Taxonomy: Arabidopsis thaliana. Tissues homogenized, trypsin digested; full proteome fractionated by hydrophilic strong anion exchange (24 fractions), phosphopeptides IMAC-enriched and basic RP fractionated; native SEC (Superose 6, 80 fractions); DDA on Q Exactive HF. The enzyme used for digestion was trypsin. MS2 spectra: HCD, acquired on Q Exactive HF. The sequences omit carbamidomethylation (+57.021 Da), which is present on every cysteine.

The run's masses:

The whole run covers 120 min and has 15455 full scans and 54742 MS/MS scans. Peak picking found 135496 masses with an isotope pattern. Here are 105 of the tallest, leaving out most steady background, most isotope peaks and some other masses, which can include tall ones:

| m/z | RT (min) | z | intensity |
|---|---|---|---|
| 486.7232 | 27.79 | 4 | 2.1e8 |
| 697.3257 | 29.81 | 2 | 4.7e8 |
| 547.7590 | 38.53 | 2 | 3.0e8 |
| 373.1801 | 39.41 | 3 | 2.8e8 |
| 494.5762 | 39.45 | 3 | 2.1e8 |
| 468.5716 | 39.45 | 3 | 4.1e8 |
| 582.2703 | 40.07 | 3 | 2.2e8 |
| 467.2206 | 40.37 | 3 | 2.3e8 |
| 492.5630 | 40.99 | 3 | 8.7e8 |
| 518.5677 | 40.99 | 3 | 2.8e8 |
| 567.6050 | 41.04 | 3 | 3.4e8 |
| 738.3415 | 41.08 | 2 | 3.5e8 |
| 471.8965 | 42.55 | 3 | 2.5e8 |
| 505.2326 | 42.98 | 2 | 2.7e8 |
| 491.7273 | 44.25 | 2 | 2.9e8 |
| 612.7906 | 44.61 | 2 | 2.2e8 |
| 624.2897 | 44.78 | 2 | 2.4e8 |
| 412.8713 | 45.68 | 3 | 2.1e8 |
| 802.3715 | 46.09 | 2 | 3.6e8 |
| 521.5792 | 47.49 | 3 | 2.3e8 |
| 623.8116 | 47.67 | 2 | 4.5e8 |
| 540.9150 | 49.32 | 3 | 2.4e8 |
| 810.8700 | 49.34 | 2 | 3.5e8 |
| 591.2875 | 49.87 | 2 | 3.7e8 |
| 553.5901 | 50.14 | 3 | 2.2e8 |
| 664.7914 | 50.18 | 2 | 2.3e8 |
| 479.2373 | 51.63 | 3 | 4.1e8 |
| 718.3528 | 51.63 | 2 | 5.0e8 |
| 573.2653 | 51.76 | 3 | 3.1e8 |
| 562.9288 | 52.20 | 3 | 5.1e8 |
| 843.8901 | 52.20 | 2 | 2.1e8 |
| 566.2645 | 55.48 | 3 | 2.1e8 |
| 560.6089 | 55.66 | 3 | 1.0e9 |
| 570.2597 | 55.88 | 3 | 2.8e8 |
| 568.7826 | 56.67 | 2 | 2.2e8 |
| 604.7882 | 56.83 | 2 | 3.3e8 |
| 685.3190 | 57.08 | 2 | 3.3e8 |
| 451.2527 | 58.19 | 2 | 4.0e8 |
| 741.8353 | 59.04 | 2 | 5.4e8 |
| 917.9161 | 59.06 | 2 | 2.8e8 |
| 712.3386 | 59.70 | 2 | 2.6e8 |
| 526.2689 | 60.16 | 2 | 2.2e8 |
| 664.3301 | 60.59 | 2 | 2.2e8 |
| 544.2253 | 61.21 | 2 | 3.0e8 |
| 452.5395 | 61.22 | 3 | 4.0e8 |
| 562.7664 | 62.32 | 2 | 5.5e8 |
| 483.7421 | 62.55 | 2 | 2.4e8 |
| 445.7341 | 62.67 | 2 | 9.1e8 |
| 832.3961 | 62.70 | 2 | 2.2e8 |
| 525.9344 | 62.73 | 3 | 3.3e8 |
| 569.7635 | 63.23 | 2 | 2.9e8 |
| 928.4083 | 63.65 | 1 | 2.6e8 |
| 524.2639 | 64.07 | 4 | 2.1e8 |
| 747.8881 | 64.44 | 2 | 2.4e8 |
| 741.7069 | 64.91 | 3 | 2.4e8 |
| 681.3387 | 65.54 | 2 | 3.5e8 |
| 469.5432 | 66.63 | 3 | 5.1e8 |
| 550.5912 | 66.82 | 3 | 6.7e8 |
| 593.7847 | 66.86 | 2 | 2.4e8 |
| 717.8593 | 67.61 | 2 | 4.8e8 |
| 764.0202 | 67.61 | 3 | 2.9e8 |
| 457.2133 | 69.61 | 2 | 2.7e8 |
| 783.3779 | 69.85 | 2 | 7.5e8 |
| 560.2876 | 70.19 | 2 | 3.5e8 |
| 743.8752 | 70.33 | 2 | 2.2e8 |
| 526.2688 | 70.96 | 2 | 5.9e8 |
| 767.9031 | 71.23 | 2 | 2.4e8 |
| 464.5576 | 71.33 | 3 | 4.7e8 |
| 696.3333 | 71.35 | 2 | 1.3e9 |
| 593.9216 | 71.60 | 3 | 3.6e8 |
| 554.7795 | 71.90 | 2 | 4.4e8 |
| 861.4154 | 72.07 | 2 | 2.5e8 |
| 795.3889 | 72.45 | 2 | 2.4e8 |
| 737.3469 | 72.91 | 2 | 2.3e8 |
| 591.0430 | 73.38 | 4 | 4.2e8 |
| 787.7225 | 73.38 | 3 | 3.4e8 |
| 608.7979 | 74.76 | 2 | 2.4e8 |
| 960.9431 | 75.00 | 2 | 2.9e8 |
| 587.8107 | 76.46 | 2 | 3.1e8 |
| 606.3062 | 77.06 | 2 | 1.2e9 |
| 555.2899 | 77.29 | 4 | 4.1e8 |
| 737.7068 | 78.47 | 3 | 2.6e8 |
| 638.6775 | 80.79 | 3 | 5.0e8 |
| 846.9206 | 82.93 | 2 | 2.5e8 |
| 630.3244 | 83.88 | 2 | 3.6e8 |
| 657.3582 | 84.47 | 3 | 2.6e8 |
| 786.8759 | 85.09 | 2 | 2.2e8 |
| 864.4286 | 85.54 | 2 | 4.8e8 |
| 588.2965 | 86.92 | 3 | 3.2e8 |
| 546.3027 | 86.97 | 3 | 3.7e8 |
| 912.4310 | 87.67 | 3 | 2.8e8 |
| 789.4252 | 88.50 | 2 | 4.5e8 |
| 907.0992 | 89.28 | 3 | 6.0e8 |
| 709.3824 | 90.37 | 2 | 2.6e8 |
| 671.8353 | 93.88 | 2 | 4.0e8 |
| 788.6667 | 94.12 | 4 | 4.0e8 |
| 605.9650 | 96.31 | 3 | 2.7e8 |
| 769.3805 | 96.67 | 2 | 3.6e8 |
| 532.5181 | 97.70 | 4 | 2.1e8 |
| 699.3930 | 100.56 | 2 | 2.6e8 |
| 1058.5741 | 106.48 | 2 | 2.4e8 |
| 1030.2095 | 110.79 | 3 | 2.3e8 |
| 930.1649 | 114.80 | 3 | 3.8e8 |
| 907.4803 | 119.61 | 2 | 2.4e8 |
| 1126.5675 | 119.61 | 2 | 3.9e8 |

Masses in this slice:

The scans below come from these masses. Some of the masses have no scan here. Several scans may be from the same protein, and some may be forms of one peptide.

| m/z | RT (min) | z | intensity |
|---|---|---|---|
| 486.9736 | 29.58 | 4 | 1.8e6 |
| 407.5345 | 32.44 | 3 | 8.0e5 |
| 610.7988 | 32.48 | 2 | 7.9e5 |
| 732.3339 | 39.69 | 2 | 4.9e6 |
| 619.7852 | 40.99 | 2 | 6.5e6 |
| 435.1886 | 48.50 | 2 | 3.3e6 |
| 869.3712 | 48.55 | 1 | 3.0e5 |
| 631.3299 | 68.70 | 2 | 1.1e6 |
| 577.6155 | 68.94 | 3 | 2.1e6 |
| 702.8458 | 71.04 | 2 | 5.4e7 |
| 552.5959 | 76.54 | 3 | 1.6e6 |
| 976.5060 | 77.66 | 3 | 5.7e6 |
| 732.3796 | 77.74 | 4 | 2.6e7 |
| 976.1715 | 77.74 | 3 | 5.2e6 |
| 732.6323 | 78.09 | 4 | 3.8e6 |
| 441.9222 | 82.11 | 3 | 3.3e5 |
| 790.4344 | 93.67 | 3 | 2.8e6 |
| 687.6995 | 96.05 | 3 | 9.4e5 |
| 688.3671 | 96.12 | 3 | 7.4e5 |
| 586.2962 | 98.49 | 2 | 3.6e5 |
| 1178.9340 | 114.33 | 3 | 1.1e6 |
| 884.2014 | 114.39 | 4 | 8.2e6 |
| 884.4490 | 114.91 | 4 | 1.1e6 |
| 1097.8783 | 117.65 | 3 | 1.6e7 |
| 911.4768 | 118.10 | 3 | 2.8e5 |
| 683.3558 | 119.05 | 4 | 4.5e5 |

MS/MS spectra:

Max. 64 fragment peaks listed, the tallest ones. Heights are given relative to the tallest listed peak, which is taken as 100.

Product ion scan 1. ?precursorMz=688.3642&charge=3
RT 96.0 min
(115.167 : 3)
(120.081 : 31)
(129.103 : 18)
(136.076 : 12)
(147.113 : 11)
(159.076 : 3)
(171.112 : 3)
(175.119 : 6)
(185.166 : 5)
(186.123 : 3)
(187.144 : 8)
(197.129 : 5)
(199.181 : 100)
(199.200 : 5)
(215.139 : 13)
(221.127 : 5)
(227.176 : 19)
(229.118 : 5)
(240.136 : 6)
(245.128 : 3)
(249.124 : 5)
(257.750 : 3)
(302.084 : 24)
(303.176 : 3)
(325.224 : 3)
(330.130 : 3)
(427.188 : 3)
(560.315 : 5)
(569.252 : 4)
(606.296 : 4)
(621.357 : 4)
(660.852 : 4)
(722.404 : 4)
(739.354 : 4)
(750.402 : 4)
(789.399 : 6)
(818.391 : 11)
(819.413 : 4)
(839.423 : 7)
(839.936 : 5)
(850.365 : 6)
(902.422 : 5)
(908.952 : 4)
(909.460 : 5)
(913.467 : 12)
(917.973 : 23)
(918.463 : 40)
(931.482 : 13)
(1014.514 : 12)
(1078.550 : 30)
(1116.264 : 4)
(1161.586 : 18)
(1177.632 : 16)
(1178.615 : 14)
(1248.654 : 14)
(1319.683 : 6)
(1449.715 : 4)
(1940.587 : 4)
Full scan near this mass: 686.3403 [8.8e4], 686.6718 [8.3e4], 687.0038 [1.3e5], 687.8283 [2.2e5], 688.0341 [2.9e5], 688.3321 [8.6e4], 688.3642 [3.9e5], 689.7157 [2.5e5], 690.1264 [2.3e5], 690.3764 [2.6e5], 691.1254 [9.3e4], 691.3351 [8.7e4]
Peak labels: [(175.119, "y1+"), (303.176, "y2+"), (560.315, "y4+"), (818.391, "y6+"), (931.482, "y7+"), (1078.550, "y8+"), (1177.632, "y9+"), (1248.654, "y10+"), (1319.683, "y11+"), (789.399, "y13++"), (917.973, "y16++"), (227.176, "b2+"), (913.467, "y7-H2O+"), (908.952, "y16-H2O++"), (909.460, "y16-NH3++"), (199.181, "a2+"), (159.076, "internal GT"), (171.112, "internal IG"), (229.118, "internal VE"), (330.130, "internal EEA"), (120.081, "immonium F")]
Candidate: LIGTVEEAAVFLEEEKQR picked at isotope +2
ID confidence: good

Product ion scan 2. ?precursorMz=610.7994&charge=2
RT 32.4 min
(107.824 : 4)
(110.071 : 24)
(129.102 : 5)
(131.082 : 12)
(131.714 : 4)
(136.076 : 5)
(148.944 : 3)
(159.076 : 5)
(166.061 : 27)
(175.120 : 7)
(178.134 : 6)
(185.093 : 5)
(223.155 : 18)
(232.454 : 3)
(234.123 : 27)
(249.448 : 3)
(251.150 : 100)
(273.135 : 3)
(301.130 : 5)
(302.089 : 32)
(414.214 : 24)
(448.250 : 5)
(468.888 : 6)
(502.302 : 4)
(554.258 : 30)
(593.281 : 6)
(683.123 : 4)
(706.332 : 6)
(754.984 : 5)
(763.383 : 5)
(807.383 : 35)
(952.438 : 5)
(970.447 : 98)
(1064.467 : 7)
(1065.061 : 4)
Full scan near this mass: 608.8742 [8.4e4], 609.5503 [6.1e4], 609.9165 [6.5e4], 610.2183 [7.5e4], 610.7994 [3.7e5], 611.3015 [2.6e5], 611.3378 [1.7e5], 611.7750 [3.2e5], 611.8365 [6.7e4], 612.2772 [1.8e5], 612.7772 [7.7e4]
Peak labels: [(175.120, "y1+"), (448.250, "y4+"), (706.332, "y6+"), (807.383, "y7+"), (970.447, "y8+"), (554.258, "y9++"), (251.150, "b2+"), (414.214, "b3+"), (952.438, "y8-H2O+"), (223.155, "a2+"), (273.135, "internal HY-CO"), (301.130, "internal HY"), (110.071, "immonium H"), (136.076, "immonium Y")]
Candidate: LHYTEEVSSR
ID confidence: firm

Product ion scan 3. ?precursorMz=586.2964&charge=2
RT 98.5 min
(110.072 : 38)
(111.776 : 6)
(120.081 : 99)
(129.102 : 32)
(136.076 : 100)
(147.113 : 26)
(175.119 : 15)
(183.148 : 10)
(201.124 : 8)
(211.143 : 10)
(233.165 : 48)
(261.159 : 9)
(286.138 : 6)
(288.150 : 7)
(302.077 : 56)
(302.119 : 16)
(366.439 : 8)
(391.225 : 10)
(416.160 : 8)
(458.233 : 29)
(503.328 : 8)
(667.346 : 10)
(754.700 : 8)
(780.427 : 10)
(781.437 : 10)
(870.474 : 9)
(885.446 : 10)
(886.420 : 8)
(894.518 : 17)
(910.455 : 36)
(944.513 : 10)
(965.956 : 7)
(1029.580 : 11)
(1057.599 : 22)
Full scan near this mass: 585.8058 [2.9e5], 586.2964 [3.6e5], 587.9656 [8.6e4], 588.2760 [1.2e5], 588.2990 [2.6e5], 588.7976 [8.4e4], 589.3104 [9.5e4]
Peak labels: nothing assigned
Candidate: none found

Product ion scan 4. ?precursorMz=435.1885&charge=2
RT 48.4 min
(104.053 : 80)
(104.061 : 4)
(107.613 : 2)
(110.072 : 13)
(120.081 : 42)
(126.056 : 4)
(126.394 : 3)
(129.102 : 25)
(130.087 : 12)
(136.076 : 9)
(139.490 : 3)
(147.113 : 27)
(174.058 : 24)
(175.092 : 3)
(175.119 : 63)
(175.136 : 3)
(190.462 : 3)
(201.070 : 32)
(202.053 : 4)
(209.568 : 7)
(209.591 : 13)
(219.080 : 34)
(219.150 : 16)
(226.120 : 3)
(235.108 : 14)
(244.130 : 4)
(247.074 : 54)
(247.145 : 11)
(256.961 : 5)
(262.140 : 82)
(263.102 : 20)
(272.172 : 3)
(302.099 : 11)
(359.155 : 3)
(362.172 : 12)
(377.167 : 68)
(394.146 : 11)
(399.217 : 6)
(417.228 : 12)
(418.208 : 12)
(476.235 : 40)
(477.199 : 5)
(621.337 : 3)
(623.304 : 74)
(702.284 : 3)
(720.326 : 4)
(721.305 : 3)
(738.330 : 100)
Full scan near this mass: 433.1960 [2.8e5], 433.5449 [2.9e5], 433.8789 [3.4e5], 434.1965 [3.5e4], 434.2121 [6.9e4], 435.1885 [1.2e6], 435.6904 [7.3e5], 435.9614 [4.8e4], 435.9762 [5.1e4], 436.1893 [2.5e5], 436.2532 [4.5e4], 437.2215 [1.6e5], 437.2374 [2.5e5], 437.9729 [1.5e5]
Peak labels: [(147.113, "y1+"), (262.140, "y2+"), (377.167, "y3+"), (476.235, "y4+"), (623.304, "y5+"), (738.330, "y6+"), (247.074, "b2+"), (394.146, "b3+"), (129.102, "y1-H2O+"), (130.087, "y1-NH3+"), (244.130, "y2-H2O+"), (359.155, "y3-H2O+"), (720.326, "y6-H2O+"), (721.305, "y6-NH3+"), (219.080, "a2+"), (219.150, "internal FV-CO"), (235.108, "internal DF-CO"), (247.145, "internal FV"), (263.102, "internal DF"), (362.172, "internal DFV"), (477.199, "internal DFVD"), (104.053, "immonium M"), (120.081, "immonium F")]
Candidate: MDFVDDK
ID confidence: firm

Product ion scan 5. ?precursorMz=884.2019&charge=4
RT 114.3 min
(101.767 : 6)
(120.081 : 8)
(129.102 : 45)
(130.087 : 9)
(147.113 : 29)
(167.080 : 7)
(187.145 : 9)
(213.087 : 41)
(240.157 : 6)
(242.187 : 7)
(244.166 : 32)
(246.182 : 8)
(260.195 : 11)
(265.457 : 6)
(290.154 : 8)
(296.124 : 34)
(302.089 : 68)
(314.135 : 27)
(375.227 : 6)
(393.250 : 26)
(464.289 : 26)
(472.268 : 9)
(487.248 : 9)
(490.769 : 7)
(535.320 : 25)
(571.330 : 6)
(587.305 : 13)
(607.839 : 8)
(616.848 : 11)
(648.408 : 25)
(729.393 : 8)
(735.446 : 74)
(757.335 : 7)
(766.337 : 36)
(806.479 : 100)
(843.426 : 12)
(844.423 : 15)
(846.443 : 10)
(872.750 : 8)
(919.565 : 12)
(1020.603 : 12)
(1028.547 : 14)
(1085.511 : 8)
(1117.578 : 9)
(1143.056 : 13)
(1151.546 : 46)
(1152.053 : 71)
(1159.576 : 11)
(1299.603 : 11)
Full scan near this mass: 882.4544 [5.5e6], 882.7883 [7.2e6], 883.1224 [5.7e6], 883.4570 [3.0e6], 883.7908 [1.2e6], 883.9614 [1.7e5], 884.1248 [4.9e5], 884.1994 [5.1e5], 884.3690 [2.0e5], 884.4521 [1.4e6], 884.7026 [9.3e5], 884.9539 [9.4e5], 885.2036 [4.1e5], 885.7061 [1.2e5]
Peak labels: [(147.113, "y1+"), (246.182, "y2+"), (393.250, "y3+"), (464.289, "y4+"), (535.320, "y5+"), (648.408, "y6+"), (735.446, "y7+"), (806.479, "y8+"), (919.565, "y9+"), (1020.603, "y10+"), (616.848, "y12++"), (242.187, "b2+"), (587.305, "b5+"), (1151.546, "b21++"), (129.102, "y1-H2O+"), (130.087, "y1-NH3+"), (607.839, "y12-H2O++"), (1299.603, "b24-NH3++"), (213.087, "internal PD"), (296.124, "internal PDT-H2O"), (314.135, "internal PDT"), (120.081, "immonium F"), (1152.053, "b21++ 13C")]
Candidate: LKTEN[+0.9840]GFSDQAISFHPLDVSNPDTIASLAAFVK
ID confidence: good

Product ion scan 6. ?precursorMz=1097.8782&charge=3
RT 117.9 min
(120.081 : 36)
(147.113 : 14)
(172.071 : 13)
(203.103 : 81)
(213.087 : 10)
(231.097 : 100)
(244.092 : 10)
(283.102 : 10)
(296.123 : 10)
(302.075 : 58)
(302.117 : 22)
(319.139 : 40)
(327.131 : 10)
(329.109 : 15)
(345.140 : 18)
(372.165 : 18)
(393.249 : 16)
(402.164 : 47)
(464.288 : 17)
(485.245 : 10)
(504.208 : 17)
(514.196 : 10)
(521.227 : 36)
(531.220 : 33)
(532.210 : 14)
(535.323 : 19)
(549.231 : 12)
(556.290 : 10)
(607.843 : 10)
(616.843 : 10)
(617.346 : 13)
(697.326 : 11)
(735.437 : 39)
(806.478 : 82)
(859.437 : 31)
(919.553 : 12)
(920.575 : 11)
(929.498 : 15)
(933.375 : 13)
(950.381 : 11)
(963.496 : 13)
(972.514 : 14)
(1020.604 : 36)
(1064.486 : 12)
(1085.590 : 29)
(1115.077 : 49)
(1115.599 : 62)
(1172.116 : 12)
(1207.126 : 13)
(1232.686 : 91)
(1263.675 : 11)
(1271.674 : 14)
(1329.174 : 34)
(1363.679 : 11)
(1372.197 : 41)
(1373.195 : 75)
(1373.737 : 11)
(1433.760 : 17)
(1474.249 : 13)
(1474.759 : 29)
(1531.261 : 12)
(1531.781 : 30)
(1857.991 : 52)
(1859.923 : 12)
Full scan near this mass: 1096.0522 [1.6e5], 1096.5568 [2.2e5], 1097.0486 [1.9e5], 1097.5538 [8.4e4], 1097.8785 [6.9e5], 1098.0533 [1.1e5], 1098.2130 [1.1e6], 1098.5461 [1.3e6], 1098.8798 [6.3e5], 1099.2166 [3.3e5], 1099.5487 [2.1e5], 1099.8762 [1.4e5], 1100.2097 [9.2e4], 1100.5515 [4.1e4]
Relative to scan 5, this peptide measures about 242.17 Da lighter. The peaks in common include scan 5's y3+, y4+, y5+, y7+, y8+, y9+, y10+ and y12++. Shifted by that mass: that scan's b5+ to 345.140 (b3+ here).
Peak labels: [(147.113, "y1+"), (393.249, "y3+"), (464.288, "y4+"), (535.323, "y5+"), (735.437, "y7+"), (806.478, "y8+"), (919.553, "y9+"), (1020.604, "y10+"), (1232.686, "y12+"), (616.843, "y12++"), (1433.760, "y14+"), (1857.991, "y18+"), (929.498, "y18++"), (1115.077, "y21++"), (1207.126, "y23++"), (1372.197, "y26++"), (1474.249, "y28++"), (1531.261, "y29++"), (231.097, "b2+"), (345.140, "b3+"), (402.164, "b4+"), (549.231, "b5+"), (950.381, "b9+"), (607.843, "y12-H2O++"), (1363.679, "y26-NH3++"), (213.087, "b2-H2O+"), (327.131, "b3-H2O+"), (531.220, "b5-H2O+"), (532.210, "b5-NH3+"), (203.103, "a2+"), (172.071, "internal NG"), (244.092, "internal EN"), (319.139, "internal NGF"), (372.165, "internal SFH"), (120.081, "immonium F"), (617.346, "y12++ 13C"), (1474.759, "y28++ 13C")]
Candidate: TENGFSDQAISFHPLDVSNPDTIASLAAFVK
ID confidence: firm

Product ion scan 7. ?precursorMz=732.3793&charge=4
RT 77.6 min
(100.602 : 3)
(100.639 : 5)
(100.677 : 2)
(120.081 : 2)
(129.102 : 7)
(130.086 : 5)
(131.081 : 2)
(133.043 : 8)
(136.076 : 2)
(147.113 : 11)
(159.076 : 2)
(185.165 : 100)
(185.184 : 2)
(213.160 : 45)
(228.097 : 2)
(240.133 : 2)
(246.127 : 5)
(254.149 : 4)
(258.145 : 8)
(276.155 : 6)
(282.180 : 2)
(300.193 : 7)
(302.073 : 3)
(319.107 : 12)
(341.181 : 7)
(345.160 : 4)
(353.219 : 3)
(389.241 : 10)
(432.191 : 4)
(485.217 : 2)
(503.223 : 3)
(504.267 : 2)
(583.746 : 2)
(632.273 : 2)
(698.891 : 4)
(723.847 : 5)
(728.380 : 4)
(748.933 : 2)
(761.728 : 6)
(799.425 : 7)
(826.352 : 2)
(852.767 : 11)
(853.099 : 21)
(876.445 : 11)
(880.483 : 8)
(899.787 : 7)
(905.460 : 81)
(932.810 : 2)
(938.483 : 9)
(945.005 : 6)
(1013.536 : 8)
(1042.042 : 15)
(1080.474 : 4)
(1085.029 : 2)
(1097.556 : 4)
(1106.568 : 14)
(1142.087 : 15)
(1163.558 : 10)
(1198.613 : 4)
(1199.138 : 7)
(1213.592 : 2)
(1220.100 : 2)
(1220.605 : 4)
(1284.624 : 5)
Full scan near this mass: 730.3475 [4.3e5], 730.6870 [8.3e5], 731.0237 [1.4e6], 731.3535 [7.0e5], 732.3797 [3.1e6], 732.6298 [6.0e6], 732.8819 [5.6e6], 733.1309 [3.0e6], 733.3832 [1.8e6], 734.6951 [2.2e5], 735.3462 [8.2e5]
Peak labels: [(147.113, "y1+"), (276.155, "y2+"), (389.241, "y3+"), (504.267, "y4+"), (698.891, "y12++"), (880.483, "y15++"), (945.005, "y16++"), (1013.536, "y17++"), (1042.042, "y18++"), (1106.568, "y19++"), (1142.087, "y20++"), (761.728, "y20+++"), (1198.613, "y21++"), (799.425, "y21+++"), (852.767, "y22+++"), (876.445, "y23+++"), (905.460, "y24+++"), (938.483, "y25+++"), (213.160, "b2+"), (300.193, "b3+"), (129.102, "y1-H2O+"), (130.086, "y1-NH3+"), (258.145, "y2-H2O+"), (1097.556, "y19-H2O++"), (282.180, "b3-H2O+"), (353.219, "b4-H2O+"), (185.165, "a2+"), (131.081, "internal SA-CO"), (159.076, "internal SA"), (319.107, "internal SAC"), (345.160, "internal ACL"), (432.191, "internal SACL"), (133.043, "immonium C(cam)"), (136.076, "immonium Y"), (853.099, "y22+++ 13C")]
Candidate: IVSACLAEGHETYVLQRPEIGVDIEK
ID confidence: firm

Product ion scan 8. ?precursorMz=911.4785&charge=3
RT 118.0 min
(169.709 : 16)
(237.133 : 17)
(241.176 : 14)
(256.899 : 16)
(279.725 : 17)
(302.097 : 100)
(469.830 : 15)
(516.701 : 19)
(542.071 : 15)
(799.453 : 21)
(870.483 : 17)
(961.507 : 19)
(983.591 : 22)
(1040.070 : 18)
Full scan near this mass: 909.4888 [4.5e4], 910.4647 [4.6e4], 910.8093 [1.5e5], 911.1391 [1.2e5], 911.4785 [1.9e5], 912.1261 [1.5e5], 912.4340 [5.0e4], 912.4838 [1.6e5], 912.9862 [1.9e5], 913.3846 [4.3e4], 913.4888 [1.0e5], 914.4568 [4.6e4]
Peak labels: [(799.453, "y7+"), (870.483, "y8+"), (983.591, "y9+"), (237.133, "b2+")]
Candidate: VHAAQKDDDM[+15.9949]PPIEAILAPLEAELK picked at isotope +2
ID confidence: tentative

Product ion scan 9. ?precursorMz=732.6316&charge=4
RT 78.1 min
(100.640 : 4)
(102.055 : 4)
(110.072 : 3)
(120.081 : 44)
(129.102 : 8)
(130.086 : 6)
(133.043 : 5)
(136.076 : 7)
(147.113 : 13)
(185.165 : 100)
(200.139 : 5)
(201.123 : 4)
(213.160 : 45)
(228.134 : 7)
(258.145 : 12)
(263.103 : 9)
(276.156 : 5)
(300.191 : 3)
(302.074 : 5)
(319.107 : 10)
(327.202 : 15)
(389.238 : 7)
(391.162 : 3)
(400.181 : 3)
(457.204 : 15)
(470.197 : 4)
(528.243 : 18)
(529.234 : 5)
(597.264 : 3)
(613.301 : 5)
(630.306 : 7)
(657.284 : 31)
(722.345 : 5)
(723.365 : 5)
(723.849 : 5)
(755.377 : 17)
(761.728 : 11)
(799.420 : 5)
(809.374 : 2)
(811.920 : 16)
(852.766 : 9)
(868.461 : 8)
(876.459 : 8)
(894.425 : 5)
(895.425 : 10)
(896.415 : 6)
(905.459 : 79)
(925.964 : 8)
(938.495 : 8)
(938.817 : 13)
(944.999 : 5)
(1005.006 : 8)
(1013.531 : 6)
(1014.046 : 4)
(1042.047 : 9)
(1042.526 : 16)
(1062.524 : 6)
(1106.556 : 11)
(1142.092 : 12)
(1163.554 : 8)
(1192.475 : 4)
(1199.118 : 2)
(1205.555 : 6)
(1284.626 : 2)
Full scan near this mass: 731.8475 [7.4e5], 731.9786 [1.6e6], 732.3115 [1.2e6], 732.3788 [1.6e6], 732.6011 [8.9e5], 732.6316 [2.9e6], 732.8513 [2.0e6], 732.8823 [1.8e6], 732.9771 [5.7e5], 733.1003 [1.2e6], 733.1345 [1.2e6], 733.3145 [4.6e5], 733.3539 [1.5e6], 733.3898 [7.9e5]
Peak labels: [(147.113, "y1+"), (276.156, "y2+"), (389.238, "y3+"), (944.999, "y16++"), (1013.531, "y17++"), (1042.047, "y18++"), (1106.556, "y19++"), (1142.092, "y20++"), (761.728, "y20+++"), (799.420, "y21+++"), (852.766, "y22+++"), (876.459, "y23+++"), (905.459, "y24+++"), (938.495, "y25+++"), (213.160, "b2+"), (300.191, "b3+"), (129.102, "y1-H2O+"), (130.086, "y1-NH3+"), (258.145, "y2-H2O+"), (1005.006, "y17-NH3++"), (185.165, "a2+"), (319.107, "internal SAC"), (102.055, "immonium E"), (110.072, "immonium H"), (133.043, "immonium C(cam)"), (136.076, "immonium Y")]
Candidate: IVSACLAEGHETYVLQRPEIGVDIEK picked at isotope +1
ID confidence: firm

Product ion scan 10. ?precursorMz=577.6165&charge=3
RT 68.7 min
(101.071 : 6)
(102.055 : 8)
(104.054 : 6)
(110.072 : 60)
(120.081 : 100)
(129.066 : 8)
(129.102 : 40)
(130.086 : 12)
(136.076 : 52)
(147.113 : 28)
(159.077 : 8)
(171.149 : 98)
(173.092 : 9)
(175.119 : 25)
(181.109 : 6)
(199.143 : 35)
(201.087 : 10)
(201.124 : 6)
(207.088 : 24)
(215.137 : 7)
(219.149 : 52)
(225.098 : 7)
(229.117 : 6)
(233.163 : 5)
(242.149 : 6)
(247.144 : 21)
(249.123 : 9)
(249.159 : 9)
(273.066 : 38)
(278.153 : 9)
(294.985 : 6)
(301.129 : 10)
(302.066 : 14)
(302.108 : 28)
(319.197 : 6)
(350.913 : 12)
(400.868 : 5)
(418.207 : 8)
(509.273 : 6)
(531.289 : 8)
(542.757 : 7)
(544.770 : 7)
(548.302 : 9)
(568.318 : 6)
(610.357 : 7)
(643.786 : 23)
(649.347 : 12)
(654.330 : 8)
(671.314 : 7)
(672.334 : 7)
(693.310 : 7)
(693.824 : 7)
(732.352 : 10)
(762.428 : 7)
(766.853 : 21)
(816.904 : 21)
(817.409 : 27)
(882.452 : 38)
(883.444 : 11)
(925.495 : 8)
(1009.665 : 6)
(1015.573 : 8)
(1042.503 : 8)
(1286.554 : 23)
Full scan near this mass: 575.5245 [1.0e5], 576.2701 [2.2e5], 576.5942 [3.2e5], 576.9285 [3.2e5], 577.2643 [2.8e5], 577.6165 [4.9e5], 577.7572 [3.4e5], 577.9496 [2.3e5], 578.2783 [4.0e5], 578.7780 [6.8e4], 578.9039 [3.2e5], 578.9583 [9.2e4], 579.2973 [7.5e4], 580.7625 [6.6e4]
Peak labels: [(147.113, "y1+"), (319.197, "y3+"), (610.357, "y5+"), (1286.554, "y11+"), (643.786, "y11++"), (693.310, "y12++"), (766.853, "y13++"), (199.143, "b2+"), (129.102, "y1-H2O+"), (130.086, "y1-NH3+"), (201.124, "y2-NH3+"), (171.149, "a2+"), (102.055, "immonium E"), (104.054, "immonium M"), (120.081, "immonium F"), (136.076, "immonium Y")]
Candidate: VVFVDEDDMAKYTAK
ID confidence: firm

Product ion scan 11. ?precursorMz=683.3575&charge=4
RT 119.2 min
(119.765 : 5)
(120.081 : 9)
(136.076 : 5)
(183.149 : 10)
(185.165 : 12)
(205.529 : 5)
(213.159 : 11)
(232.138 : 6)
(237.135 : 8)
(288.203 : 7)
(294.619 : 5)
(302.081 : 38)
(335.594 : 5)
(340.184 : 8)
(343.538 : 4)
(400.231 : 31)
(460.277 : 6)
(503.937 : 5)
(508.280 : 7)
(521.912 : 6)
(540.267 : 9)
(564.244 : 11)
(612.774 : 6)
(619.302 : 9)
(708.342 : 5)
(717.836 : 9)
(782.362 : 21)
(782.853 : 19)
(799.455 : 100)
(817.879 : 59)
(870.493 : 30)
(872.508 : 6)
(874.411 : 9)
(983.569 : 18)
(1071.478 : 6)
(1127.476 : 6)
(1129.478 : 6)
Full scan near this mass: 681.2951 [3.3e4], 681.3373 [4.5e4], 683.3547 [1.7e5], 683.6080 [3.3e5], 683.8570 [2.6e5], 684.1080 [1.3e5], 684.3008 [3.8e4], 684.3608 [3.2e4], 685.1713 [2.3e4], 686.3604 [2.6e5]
Peak labels: [(460.277, "y4+"), (799.455, "y7+"), (400.231, "y7++"), (870.493, "y8+"), (983.569, "y9+"), (237.135, "b2+"), (1127.476, "b10+"), (564.244, "b10++"), (612.774, "b11++"), (717.836, "b13++"), (782.362, "b14++"), (521.912, "b14+++"), (817.879, "b15++"), (874.411, "b16++"), (340.184, "internal PIE"), (508.280, "internal PPIEA"), (540.267, "internal PLEAE")]
Candidate: VHAAQKDDDM[+15.9949]PPIEAILAPLEAELK
ID confidence: good

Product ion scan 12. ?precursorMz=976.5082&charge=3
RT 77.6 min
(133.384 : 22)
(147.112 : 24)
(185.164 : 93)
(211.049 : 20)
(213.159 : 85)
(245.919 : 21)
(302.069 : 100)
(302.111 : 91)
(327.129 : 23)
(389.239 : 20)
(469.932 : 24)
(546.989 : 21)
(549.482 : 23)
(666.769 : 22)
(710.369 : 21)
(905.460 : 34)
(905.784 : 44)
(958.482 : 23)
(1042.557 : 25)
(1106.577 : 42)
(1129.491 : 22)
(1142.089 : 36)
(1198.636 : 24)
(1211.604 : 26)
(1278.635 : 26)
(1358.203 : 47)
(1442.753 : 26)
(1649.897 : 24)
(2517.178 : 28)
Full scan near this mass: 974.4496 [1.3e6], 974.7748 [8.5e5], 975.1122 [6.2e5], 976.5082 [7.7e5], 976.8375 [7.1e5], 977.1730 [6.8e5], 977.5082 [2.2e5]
Peak labels: [(147.112, "y1+"), (389.239, "y3+"), (1106.577, "y19++"), (1142.089, "y20++"), (1198.636, "y21++"), (1278.635, "y22++"), (213.159, "b2+"), (185.164, "a2+")]
Candidate: IVSACLAEGHETYVLQRPEIGVDIEK picked at isotope +1
ID confidence: good

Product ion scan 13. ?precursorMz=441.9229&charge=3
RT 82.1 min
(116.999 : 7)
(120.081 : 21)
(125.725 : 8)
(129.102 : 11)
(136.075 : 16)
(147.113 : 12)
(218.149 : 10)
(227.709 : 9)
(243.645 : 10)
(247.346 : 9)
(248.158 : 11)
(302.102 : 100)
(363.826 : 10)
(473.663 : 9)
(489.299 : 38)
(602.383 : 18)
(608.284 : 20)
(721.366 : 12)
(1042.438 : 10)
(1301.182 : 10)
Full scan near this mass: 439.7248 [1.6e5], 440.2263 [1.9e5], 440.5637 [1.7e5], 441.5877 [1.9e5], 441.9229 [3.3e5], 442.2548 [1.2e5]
Peak labels: [(147.113, "y1+"), (218.149, "y2+"), (489.299, "y5+"), (602.383, "y6+"), (608.284, "b6+"), (721.366, "b7+"), (129.102, "y1-H2O+"), (120.081, "immonium F")]
Candidate: KGFGSMLLTAVAK picked at isotope +1
ID confidence: good

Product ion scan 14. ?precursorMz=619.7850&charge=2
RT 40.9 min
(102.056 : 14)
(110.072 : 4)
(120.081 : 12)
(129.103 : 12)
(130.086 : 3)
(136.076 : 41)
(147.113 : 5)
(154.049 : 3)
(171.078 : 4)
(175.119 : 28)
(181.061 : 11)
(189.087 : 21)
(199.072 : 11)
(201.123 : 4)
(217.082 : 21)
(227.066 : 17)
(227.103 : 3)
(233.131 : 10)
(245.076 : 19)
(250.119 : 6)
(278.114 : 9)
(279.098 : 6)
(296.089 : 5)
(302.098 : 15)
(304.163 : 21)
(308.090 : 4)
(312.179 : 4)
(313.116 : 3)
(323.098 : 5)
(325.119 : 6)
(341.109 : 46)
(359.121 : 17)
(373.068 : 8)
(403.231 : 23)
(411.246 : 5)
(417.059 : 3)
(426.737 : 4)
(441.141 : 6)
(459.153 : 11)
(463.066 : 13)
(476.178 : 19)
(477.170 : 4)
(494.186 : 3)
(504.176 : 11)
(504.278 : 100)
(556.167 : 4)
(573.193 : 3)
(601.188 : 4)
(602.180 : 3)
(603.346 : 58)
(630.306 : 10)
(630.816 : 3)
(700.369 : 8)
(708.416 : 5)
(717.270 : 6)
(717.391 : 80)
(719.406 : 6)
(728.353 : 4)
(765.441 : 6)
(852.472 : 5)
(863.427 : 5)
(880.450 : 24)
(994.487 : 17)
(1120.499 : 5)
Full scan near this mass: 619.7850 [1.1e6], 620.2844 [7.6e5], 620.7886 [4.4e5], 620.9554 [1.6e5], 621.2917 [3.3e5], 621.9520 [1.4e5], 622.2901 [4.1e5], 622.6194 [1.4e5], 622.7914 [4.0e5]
Peak labels: nothing assigned
Candidate: none found

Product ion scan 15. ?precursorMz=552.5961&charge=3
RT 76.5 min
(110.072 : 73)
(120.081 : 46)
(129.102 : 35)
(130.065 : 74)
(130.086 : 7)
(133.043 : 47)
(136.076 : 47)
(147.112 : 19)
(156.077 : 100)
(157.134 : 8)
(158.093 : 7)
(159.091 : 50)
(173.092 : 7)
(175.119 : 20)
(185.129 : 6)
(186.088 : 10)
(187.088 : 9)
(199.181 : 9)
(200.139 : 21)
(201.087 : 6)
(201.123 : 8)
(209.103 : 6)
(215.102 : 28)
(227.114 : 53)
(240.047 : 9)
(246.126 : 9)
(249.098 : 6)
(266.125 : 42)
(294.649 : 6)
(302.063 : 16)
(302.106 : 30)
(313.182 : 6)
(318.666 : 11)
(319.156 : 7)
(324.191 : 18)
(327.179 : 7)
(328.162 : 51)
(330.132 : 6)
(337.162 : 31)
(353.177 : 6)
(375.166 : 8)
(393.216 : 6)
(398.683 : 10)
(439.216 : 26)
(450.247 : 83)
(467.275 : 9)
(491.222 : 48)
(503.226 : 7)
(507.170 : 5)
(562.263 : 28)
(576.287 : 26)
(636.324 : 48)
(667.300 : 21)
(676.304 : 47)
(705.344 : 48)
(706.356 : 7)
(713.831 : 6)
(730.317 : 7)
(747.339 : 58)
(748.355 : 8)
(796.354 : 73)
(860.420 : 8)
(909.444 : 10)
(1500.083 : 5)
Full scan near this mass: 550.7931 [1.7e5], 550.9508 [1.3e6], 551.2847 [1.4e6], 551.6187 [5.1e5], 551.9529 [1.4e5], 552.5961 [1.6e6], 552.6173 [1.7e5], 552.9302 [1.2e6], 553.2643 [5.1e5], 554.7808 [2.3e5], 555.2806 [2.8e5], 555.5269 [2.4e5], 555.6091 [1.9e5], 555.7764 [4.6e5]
Peak labels: [(156.077, "y1+"), (227.114, "y2+"), (328.162, "y3+"), (491.222, "y4+"), (562.263, "y5+"), (676.304, "y6+"), (747.339, "y7+"), (860.420, "y8+"), (266.125, "b2+"), (337.162, "b3+"), (450.247, "b4+"), (636.324, "b5+"), (318.666, "b5++"), (796.354, "b6+"), (398.683, "b6++"), (909.444, "b7+"), (209.103, "y2-H2O+"), (730.317, "y7-NH3+"), (249.098, "b2-NH3+"), (157.134, "internal AL-CO"), (158.093, "internal AN-CO"), (173.092, "internal TA"), (185.129, "internal AL"), (186.088, "internal AN"), (110.072, "immonium H"), (133.043, "immonium C(cam)"), (136.076, "immonium Y"), (159.091, "immonium W")]
Candidate: HQALWCIANAYTAH
ID confidence: firm

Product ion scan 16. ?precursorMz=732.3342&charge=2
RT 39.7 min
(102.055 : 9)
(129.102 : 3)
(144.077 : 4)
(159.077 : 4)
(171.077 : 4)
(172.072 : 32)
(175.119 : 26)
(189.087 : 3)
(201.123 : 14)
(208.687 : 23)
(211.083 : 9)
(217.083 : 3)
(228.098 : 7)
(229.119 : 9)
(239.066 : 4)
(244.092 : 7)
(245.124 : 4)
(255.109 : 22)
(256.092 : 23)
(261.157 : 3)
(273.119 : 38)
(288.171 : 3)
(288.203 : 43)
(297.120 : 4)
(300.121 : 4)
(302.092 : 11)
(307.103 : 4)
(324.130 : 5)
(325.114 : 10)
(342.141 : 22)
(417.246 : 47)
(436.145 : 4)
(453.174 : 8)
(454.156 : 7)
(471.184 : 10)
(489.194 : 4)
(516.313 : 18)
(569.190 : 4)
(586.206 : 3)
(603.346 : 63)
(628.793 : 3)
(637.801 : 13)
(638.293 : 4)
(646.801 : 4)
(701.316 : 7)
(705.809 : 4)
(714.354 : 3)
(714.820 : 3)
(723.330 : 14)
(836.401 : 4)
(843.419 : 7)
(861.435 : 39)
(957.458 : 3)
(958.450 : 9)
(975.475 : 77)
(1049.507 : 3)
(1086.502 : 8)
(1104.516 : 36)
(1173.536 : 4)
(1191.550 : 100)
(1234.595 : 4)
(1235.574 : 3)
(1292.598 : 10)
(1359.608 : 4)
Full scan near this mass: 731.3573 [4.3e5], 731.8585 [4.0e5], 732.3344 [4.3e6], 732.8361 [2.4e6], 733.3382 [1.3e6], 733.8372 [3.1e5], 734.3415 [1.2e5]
Peak labels: [(175.119, "y1+"), (288.203, "y2+"), (417.246, "y3+"), (516.313, "y4+"), (603.346, "y5+"), (861.435, "y7+"), (975.475, "y8+"), (1104.516, "y9+"), (1191.550, "y10+"), (1292.598, "y11+"), (646.801, "y11++"), (172.072, "b2+"), (273.119, "b3+"), (489.194, "b5+"), (843.419, "y7-H2O+"), (957.458, "y8-H2O+"), (958.450, "y8-NH3+"), (1086.502, "y9-H2O+"), (1173.536, "y10-H2O+"), (637.801, "y11-H2O++"), (638.293, "y11-NH3++"), (255.109, "b3-H2O+"), (256.092, "b3-NH3+"), (342.141, "b4-H2O+"), (471.184, "b5-H2O+"), (586.206, "b6-NH3+"), (144.077, "a2+"), (245.124, "a3+"), (723.330, "precursor-H2O++"), (159.077, "internal GT"), (171.077, "internal TS-H2O"), (189.087, "internal TS"), (201.123, "internal VE-CO"), (217.083, "internal SE"), (229.119, "internal VE"), (244.092, "internal EN"), (102.055, "immonium E")]
Candidate: NGTSENEESVELR
ID confidence: firm

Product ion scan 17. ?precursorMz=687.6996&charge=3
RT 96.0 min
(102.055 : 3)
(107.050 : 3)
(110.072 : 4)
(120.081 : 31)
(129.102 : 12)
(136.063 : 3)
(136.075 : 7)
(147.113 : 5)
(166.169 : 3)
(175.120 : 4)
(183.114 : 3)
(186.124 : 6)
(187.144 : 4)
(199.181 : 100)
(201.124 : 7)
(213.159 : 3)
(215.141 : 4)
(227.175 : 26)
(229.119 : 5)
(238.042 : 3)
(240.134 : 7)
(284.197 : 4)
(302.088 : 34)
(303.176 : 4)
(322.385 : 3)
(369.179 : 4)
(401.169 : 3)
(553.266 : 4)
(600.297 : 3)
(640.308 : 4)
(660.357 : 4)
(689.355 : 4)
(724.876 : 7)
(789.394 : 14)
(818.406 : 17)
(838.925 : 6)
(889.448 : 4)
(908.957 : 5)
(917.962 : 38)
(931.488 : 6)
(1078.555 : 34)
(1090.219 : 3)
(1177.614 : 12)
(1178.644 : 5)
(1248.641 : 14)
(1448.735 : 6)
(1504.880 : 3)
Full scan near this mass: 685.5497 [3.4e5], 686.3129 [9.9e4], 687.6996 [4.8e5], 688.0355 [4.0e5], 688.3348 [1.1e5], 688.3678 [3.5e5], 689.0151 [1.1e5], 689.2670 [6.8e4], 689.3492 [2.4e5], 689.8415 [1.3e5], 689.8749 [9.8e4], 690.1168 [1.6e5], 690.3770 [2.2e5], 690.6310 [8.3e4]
Peak labels: [(175.120, "y1+"), (303.176, "y2+"), (689.355, "y5+"), (818.406, "y6+"), (931.488, "y7+"), (1078.555, "y8+"), (1177.614, "y9+"), (1248.641, "y10+"), (660.357, "y11++"), (1448.735, "y12+"), (724.876, "y12++"), (789.394, "y13++"), (838.925, "y14++"), (889.448, "y15++"), (917.962, "y16++"), (227.175, "b2+"), (284.197, "b3+"), (908.957, "y16-H2O++"), (199.181, "a2+"), (183.114, "internal TV-H2O"), (201.124, "internal TV"), (229.119, "internal VE"), (401.169, "internal EEAA"), (102.055, "immonium E"), (120.081, "immonium F")]
Candidate: LIGTVEEAAVFLEEEKQR
ID confidence: firm

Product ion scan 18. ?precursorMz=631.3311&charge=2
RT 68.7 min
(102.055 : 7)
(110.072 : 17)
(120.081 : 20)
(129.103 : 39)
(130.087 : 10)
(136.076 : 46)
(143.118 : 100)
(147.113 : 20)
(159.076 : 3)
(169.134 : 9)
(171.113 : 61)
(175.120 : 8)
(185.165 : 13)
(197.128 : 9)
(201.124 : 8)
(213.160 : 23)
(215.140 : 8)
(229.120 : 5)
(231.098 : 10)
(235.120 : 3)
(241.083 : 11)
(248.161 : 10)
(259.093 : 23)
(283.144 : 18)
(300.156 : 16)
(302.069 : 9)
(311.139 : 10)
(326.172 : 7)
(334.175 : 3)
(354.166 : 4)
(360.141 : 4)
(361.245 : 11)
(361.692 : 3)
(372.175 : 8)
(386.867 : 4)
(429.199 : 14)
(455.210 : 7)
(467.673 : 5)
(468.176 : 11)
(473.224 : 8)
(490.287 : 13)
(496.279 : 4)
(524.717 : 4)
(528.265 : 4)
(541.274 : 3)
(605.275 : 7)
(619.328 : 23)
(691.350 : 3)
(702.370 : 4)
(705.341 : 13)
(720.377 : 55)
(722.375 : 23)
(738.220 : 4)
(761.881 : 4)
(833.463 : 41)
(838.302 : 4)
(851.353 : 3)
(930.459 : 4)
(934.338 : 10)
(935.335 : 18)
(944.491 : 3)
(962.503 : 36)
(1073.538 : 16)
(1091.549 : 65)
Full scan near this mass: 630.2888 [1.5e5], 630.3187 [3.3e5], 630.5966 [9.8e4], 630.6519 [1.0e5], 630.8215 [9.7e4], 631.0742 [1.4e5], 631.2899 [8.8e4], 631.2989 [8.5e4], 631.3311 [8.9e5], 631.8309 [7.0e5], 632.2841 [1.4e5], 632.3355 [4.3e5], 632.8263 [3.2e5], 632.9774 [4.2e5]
Peak labels: [(147.113, "y1+"), (248.161, "y2+"), (361.245, "y3+"), (490.287, "y4+"), (619.328, "y5+"), (720.377, "y6+"), (833.463, "y7+"), (962.503, "y8+"), (1091.549, "y9+"), (171.113, "b2+"), (300.156, "b3+"), (429.199, "b4+"), (129.103, "y1-H2O+"), (130.087, "y1-NH3+"), (702.370, "y6-H2O+"), (944.491, "y8-H2O+"), (1073.538, "y9-H2O+"), (143.118, "a2+"), (197.128, "internal LT-H2O"), (201.124, "internal VE-CO"), (215.140, "internal LT"), (229.120, "internal VE"), (231.098, "internal TE"), (241.083, "internal EE-H2O"), (259.093, "internal EE"), (354.166, "internal EEL-H2O"), (360.141, "internal TEE"), (372.175, "internal EEL"), (473.224, "internal EELT"), (102.055, "immonium E")]
Candidate: AVEELTEELTK
ID confidence: firm

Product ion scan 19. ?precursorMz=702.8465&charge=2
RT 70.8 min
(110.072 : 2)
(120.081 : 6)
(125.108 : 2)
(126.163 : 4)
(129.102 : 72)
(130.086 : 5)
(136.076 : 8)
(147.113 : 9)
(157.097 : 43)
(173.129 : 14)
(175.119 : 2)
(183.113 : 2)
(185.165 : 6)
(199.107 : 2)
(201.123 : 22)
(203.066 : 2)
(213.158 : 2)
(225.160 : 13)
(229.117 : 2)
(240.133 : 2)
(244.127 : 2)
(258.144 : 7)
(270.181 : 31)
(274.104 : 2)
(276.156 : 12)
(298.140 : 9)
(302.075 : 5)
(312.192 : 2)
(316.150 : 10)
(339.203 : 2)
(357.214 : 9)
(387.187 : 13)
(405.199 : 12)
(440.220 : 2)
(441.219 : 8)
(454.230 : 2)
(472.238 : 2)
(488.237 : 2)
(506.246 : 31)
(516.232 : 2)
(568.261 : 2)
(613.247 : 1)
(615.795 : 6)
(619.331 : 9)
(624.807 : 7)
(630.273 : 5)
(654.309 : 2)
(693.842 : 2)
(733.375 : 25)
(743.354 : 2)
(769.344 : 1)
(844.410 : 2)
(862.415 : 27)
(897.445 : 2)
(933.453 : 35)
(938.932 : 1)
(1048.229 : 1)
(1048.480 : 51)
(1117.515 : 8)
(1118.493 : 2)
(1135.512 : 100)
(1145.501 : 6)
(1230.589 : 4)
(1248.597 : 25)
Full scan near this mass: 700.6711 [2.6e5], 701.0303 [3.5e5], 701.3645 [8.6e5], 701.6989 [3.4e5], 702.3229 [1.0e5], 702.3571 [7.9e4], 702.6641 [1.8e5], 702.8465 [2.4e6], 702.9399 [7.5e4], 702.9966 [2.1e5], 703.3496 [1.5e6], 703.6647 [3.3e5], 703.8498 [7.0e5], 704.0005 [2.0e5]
Peak labels: [(147.113, "y1+"), (276.156, "y2+"), (405.199, "y3+"), (506.246, "y4+"), (619.331, "y5+"), (733.375, "y6+"), (862.415, "y7+"), (933.453, "y8+"), (1048.480, "y9+"), (1135.512, "y10+"), (568.261, "y10++"), (1248.597, "y11+"), (624.807, "y11++"), (157.097, "b2+"), (270.181, "b3+"), (357.214, "b4+"), (472.238, "b5+"), (130.086, "y1-NH3+"), (258.144, "y2-H2O+"), (387.187, "y3-H2O+"), (488.237, "y4-H2O+"), (844.410, "y7-H2O+"), (516.232, "y9-NH3++"), (1118.493, "y10-NH3+"), (1230.589, "y11-H2O+"), (615.795, "y11-H2O++"), (339.203, "b4-H2O+"), (454.230, "b5-H2O+"), (654.309, "b7-H2O+"), (769.344, "b8-NH3+"), (129.102, "a2+"), (693.842, "precursor-H2O++"), (173.129, "internal LS-CO"), (183.113, "internal LS-H2O"), (185.165, "internal VL-CO"), (201.123, "internal LS"), (203.066, "internal SD"), (213.158, "internal VL"), (274.104, "internal SDA"), (298.140, "internal LSD-H2O"), (316.150, "internal LSD")]
Candidate: GVLSDAENLTEEK
ID confidence: firm

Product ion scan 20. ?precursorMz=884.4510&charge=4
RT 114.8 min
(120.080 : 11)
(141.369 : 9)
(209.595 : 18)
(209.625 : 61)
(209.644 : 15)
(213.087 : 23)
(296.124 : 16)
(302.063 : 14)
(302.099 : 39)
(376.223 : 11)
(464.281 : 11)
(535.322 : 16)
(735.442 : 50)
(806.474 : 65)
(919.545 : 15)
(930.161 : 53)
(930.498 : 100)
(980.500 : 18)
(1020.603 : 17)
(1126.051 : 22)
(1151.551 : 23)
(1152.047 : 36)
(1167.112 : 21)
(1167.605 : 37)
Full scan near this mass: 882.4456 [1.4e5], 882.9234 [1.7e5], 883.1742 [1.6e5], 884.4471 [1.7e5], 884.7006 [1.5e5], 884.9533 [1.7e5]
Peak labels: [(464.281, "y4+"), (535.322, "y5+"), (735.442, "y7+"), (806.474, "y8+"), (919.545, "y9+"), (1020.603, "y10+"), (1151.551, "b21++"), (376.223, "y3-NH3+"), (302.099, "internal EN[+0.9840]G"), (120.080, "immonium F"), (1152.047, "b21++ 13C")]
Candidate: LKTEN[+0.9840]GFSDQAISFHPLDVSNPDTIASLAAFVK picked at isotope +1
ID confidence: tentative
Also possible: LKTENGFSDQAISFHPLDVSN[+0.9840]PDTIASLAAFVK picked at isotope +1 (speculative)

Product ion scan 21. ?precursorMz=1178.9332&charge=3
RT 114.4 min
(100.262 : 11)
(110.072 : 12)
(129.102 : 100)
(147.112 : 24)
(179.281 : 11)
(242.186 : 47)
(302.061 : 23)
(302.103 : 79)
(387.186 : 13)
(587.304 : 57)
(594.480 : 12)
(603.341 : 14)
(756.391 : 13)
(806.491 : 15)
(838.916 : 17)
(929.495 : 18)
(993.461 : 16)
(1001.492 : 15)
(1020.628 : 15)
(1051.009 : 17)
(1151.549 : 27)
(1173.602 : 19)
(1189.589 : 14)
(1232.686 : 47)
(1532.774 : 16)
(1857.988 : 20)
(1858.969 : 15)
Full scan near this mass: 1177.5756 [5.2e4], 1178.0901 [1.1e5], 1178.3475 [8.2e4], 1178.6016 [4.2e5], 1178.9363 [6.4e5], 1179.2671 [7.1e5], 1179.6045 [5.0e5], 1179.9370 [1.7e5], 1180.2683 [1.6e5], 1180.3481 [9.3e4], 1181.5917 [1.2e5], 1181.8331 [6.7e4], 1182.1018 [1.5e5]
Peak labels: [(147.112, "y1+"), (806.491, "y8+"), (1232.686, "y12+"), (1857.988, "y18+"), (929.495, "y18++"), (242.186, "b2+"), (587.304, "b5+"), (993.461, "b9+"), (1001.492, "b18++"), (1051.009, "b19++"), (1151.549, "b21++"), (129.102, "y1-H2O+"), (110.072, "immonium H")]
Candidate: LKTEN[+0.9840]GFSDQAISFHPLDVSNPDTIASLAAFVK picked at isotope +1
ID confidence: good

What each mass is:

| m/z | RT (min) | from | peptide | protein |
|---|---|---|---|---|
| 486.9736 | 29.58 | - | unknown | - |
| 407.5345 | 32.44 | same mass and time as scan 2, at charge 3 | LHYTEEVSSR | WIT2 |
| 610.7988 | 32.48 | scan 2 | LHYTEEVSSR | WIT2 |
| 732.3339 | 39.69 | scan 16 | NGTSENEESVELR | WIT2 |
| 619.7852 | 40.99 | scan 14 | unknown | - |
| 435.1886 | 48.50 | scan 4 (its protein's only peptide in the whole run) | MDFVDDK | At2g16710 (or a close relative) (rests on one peptide) |
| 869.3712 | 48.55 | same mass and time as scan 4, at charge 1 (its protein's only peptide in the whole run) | MDFVDDK | At2g16710 (or a close relative) (rests on one peptide) |
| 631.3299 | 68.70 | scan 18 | AVEELTEELTK | MAP70.2 |
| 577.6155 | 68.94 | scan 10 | VVFVDEDDMAKYTAK | hypothetical protein (A0A7G2F2L7) |
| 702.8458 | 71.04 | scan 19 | GVLSDAENLTEEK | T1N6.22 |
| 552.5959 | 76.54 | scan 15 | HQALWCIANAYTAH | TOM20-2 |
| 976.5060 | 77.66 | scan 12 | IVSACLAEGHETYVLQRPEIGVDIEK picked at isotope +1 | hypothetical protein (A0A7G2F2L7) |
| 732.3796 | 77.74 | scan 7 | IVSACLAEGHETYVLQRPEIGVDIEK | hypothetical protein (A0A7G2F2L7) |
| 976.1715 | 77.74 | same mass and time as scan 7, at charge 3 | IVSACLAEGHETYVLQRPEIGVDIEK | hypothetical protein (A0A7G2F2L7) |
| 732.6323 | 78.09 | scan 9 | IVSACLAEGHETYVLQRPEIGVDIEK picked at isotope +1 | hypothetical protein (A0A7G2F2L7) |
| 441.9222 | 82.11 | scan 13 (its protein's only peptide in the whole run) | KGFGSMLLTAVAK picked at isotope +1 | GNAT8 (rests on one peptide) |
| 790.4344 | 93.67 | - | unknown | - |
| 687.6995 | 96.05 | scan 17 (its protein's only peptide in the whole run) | LIGTVEEAAVFLEEEKQR | Regulator of telomere elongation helicase 1 homolog (A0A7G2EA80) (rests on one peptide) |
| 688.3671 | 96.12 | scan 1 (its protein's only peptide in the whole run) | LIGTVEEAAVFLEEEKQR picked at isotope +2 | Regulator of telomere elongation helicase 1 homolog (A0A7G2EA80) (rests on one peptide) |
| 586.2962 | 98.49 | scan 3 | unknown | - |
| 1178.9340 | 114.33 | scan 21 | LKTEN[+0.9840]GFSDQAISFHPLDVSNPDTIASLAAFVK picked at isotope +1 | T1N6.22 |
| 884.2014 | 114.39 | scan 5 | LKTEN[+0.9840]GFSDQAISFHPLDVSNPDTIASLAAFVK | T1N6.22 |
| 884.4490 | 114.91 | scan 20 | LKTEN[+0.9840]GFSDQAISFHPLDVSNPDTIASLAAFVK picked at isotope +1 (only a guess) | T1N6.22, if the peptide is right |
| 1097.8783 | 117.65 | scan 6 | TENGFSDQAISFHPLDVSNPDTIASLAAFVK | T1N6.22 |
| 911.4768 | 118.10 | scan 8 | VHAAQKDDDM[+15.9949]PPIEAILAPLEAELK picked at isotope +2 (uncertain) | MAP70.2 (or a close relative), if the peptide is right |
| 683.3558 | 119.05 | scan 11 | VHAAQKDDDM[+15.9949]PPIEAILAPLEAELK | MAP70.2 (or a close relative) |

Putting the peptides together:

- Scans 2 and 16: 2 peptides of WPP domain-interacting tail-anchored protein 2 (WIT2, A8MQR0). These scans cover residues 157-169 and 216-225 of its 627 residues.
- Scans 5, 6, 19 and 21: 3 peptides of T1N6.22 protein (T1N6.22, Q9LQ75). These scans cover residues 78-110 and 209-221 of its 325 residues. Scan 20 may belong here too.
- Scans 7, 9, 10 and 12: 2 peptides of hypothetical protein (AT9943_LOCUS15496, A0A7G2F2L7). These scans cover residues 28-53 and 191-205 of its 594 residues.
- Scans 11 and 18: 2 peptides of Microtubule-associated protein 70-2 (MAP70.2, Q8L7S4). These scans cover residues 114-124 and 167-191 of its 634 residues. 1 of the peptides could also come from a close relative. Scan 8 may belong here too.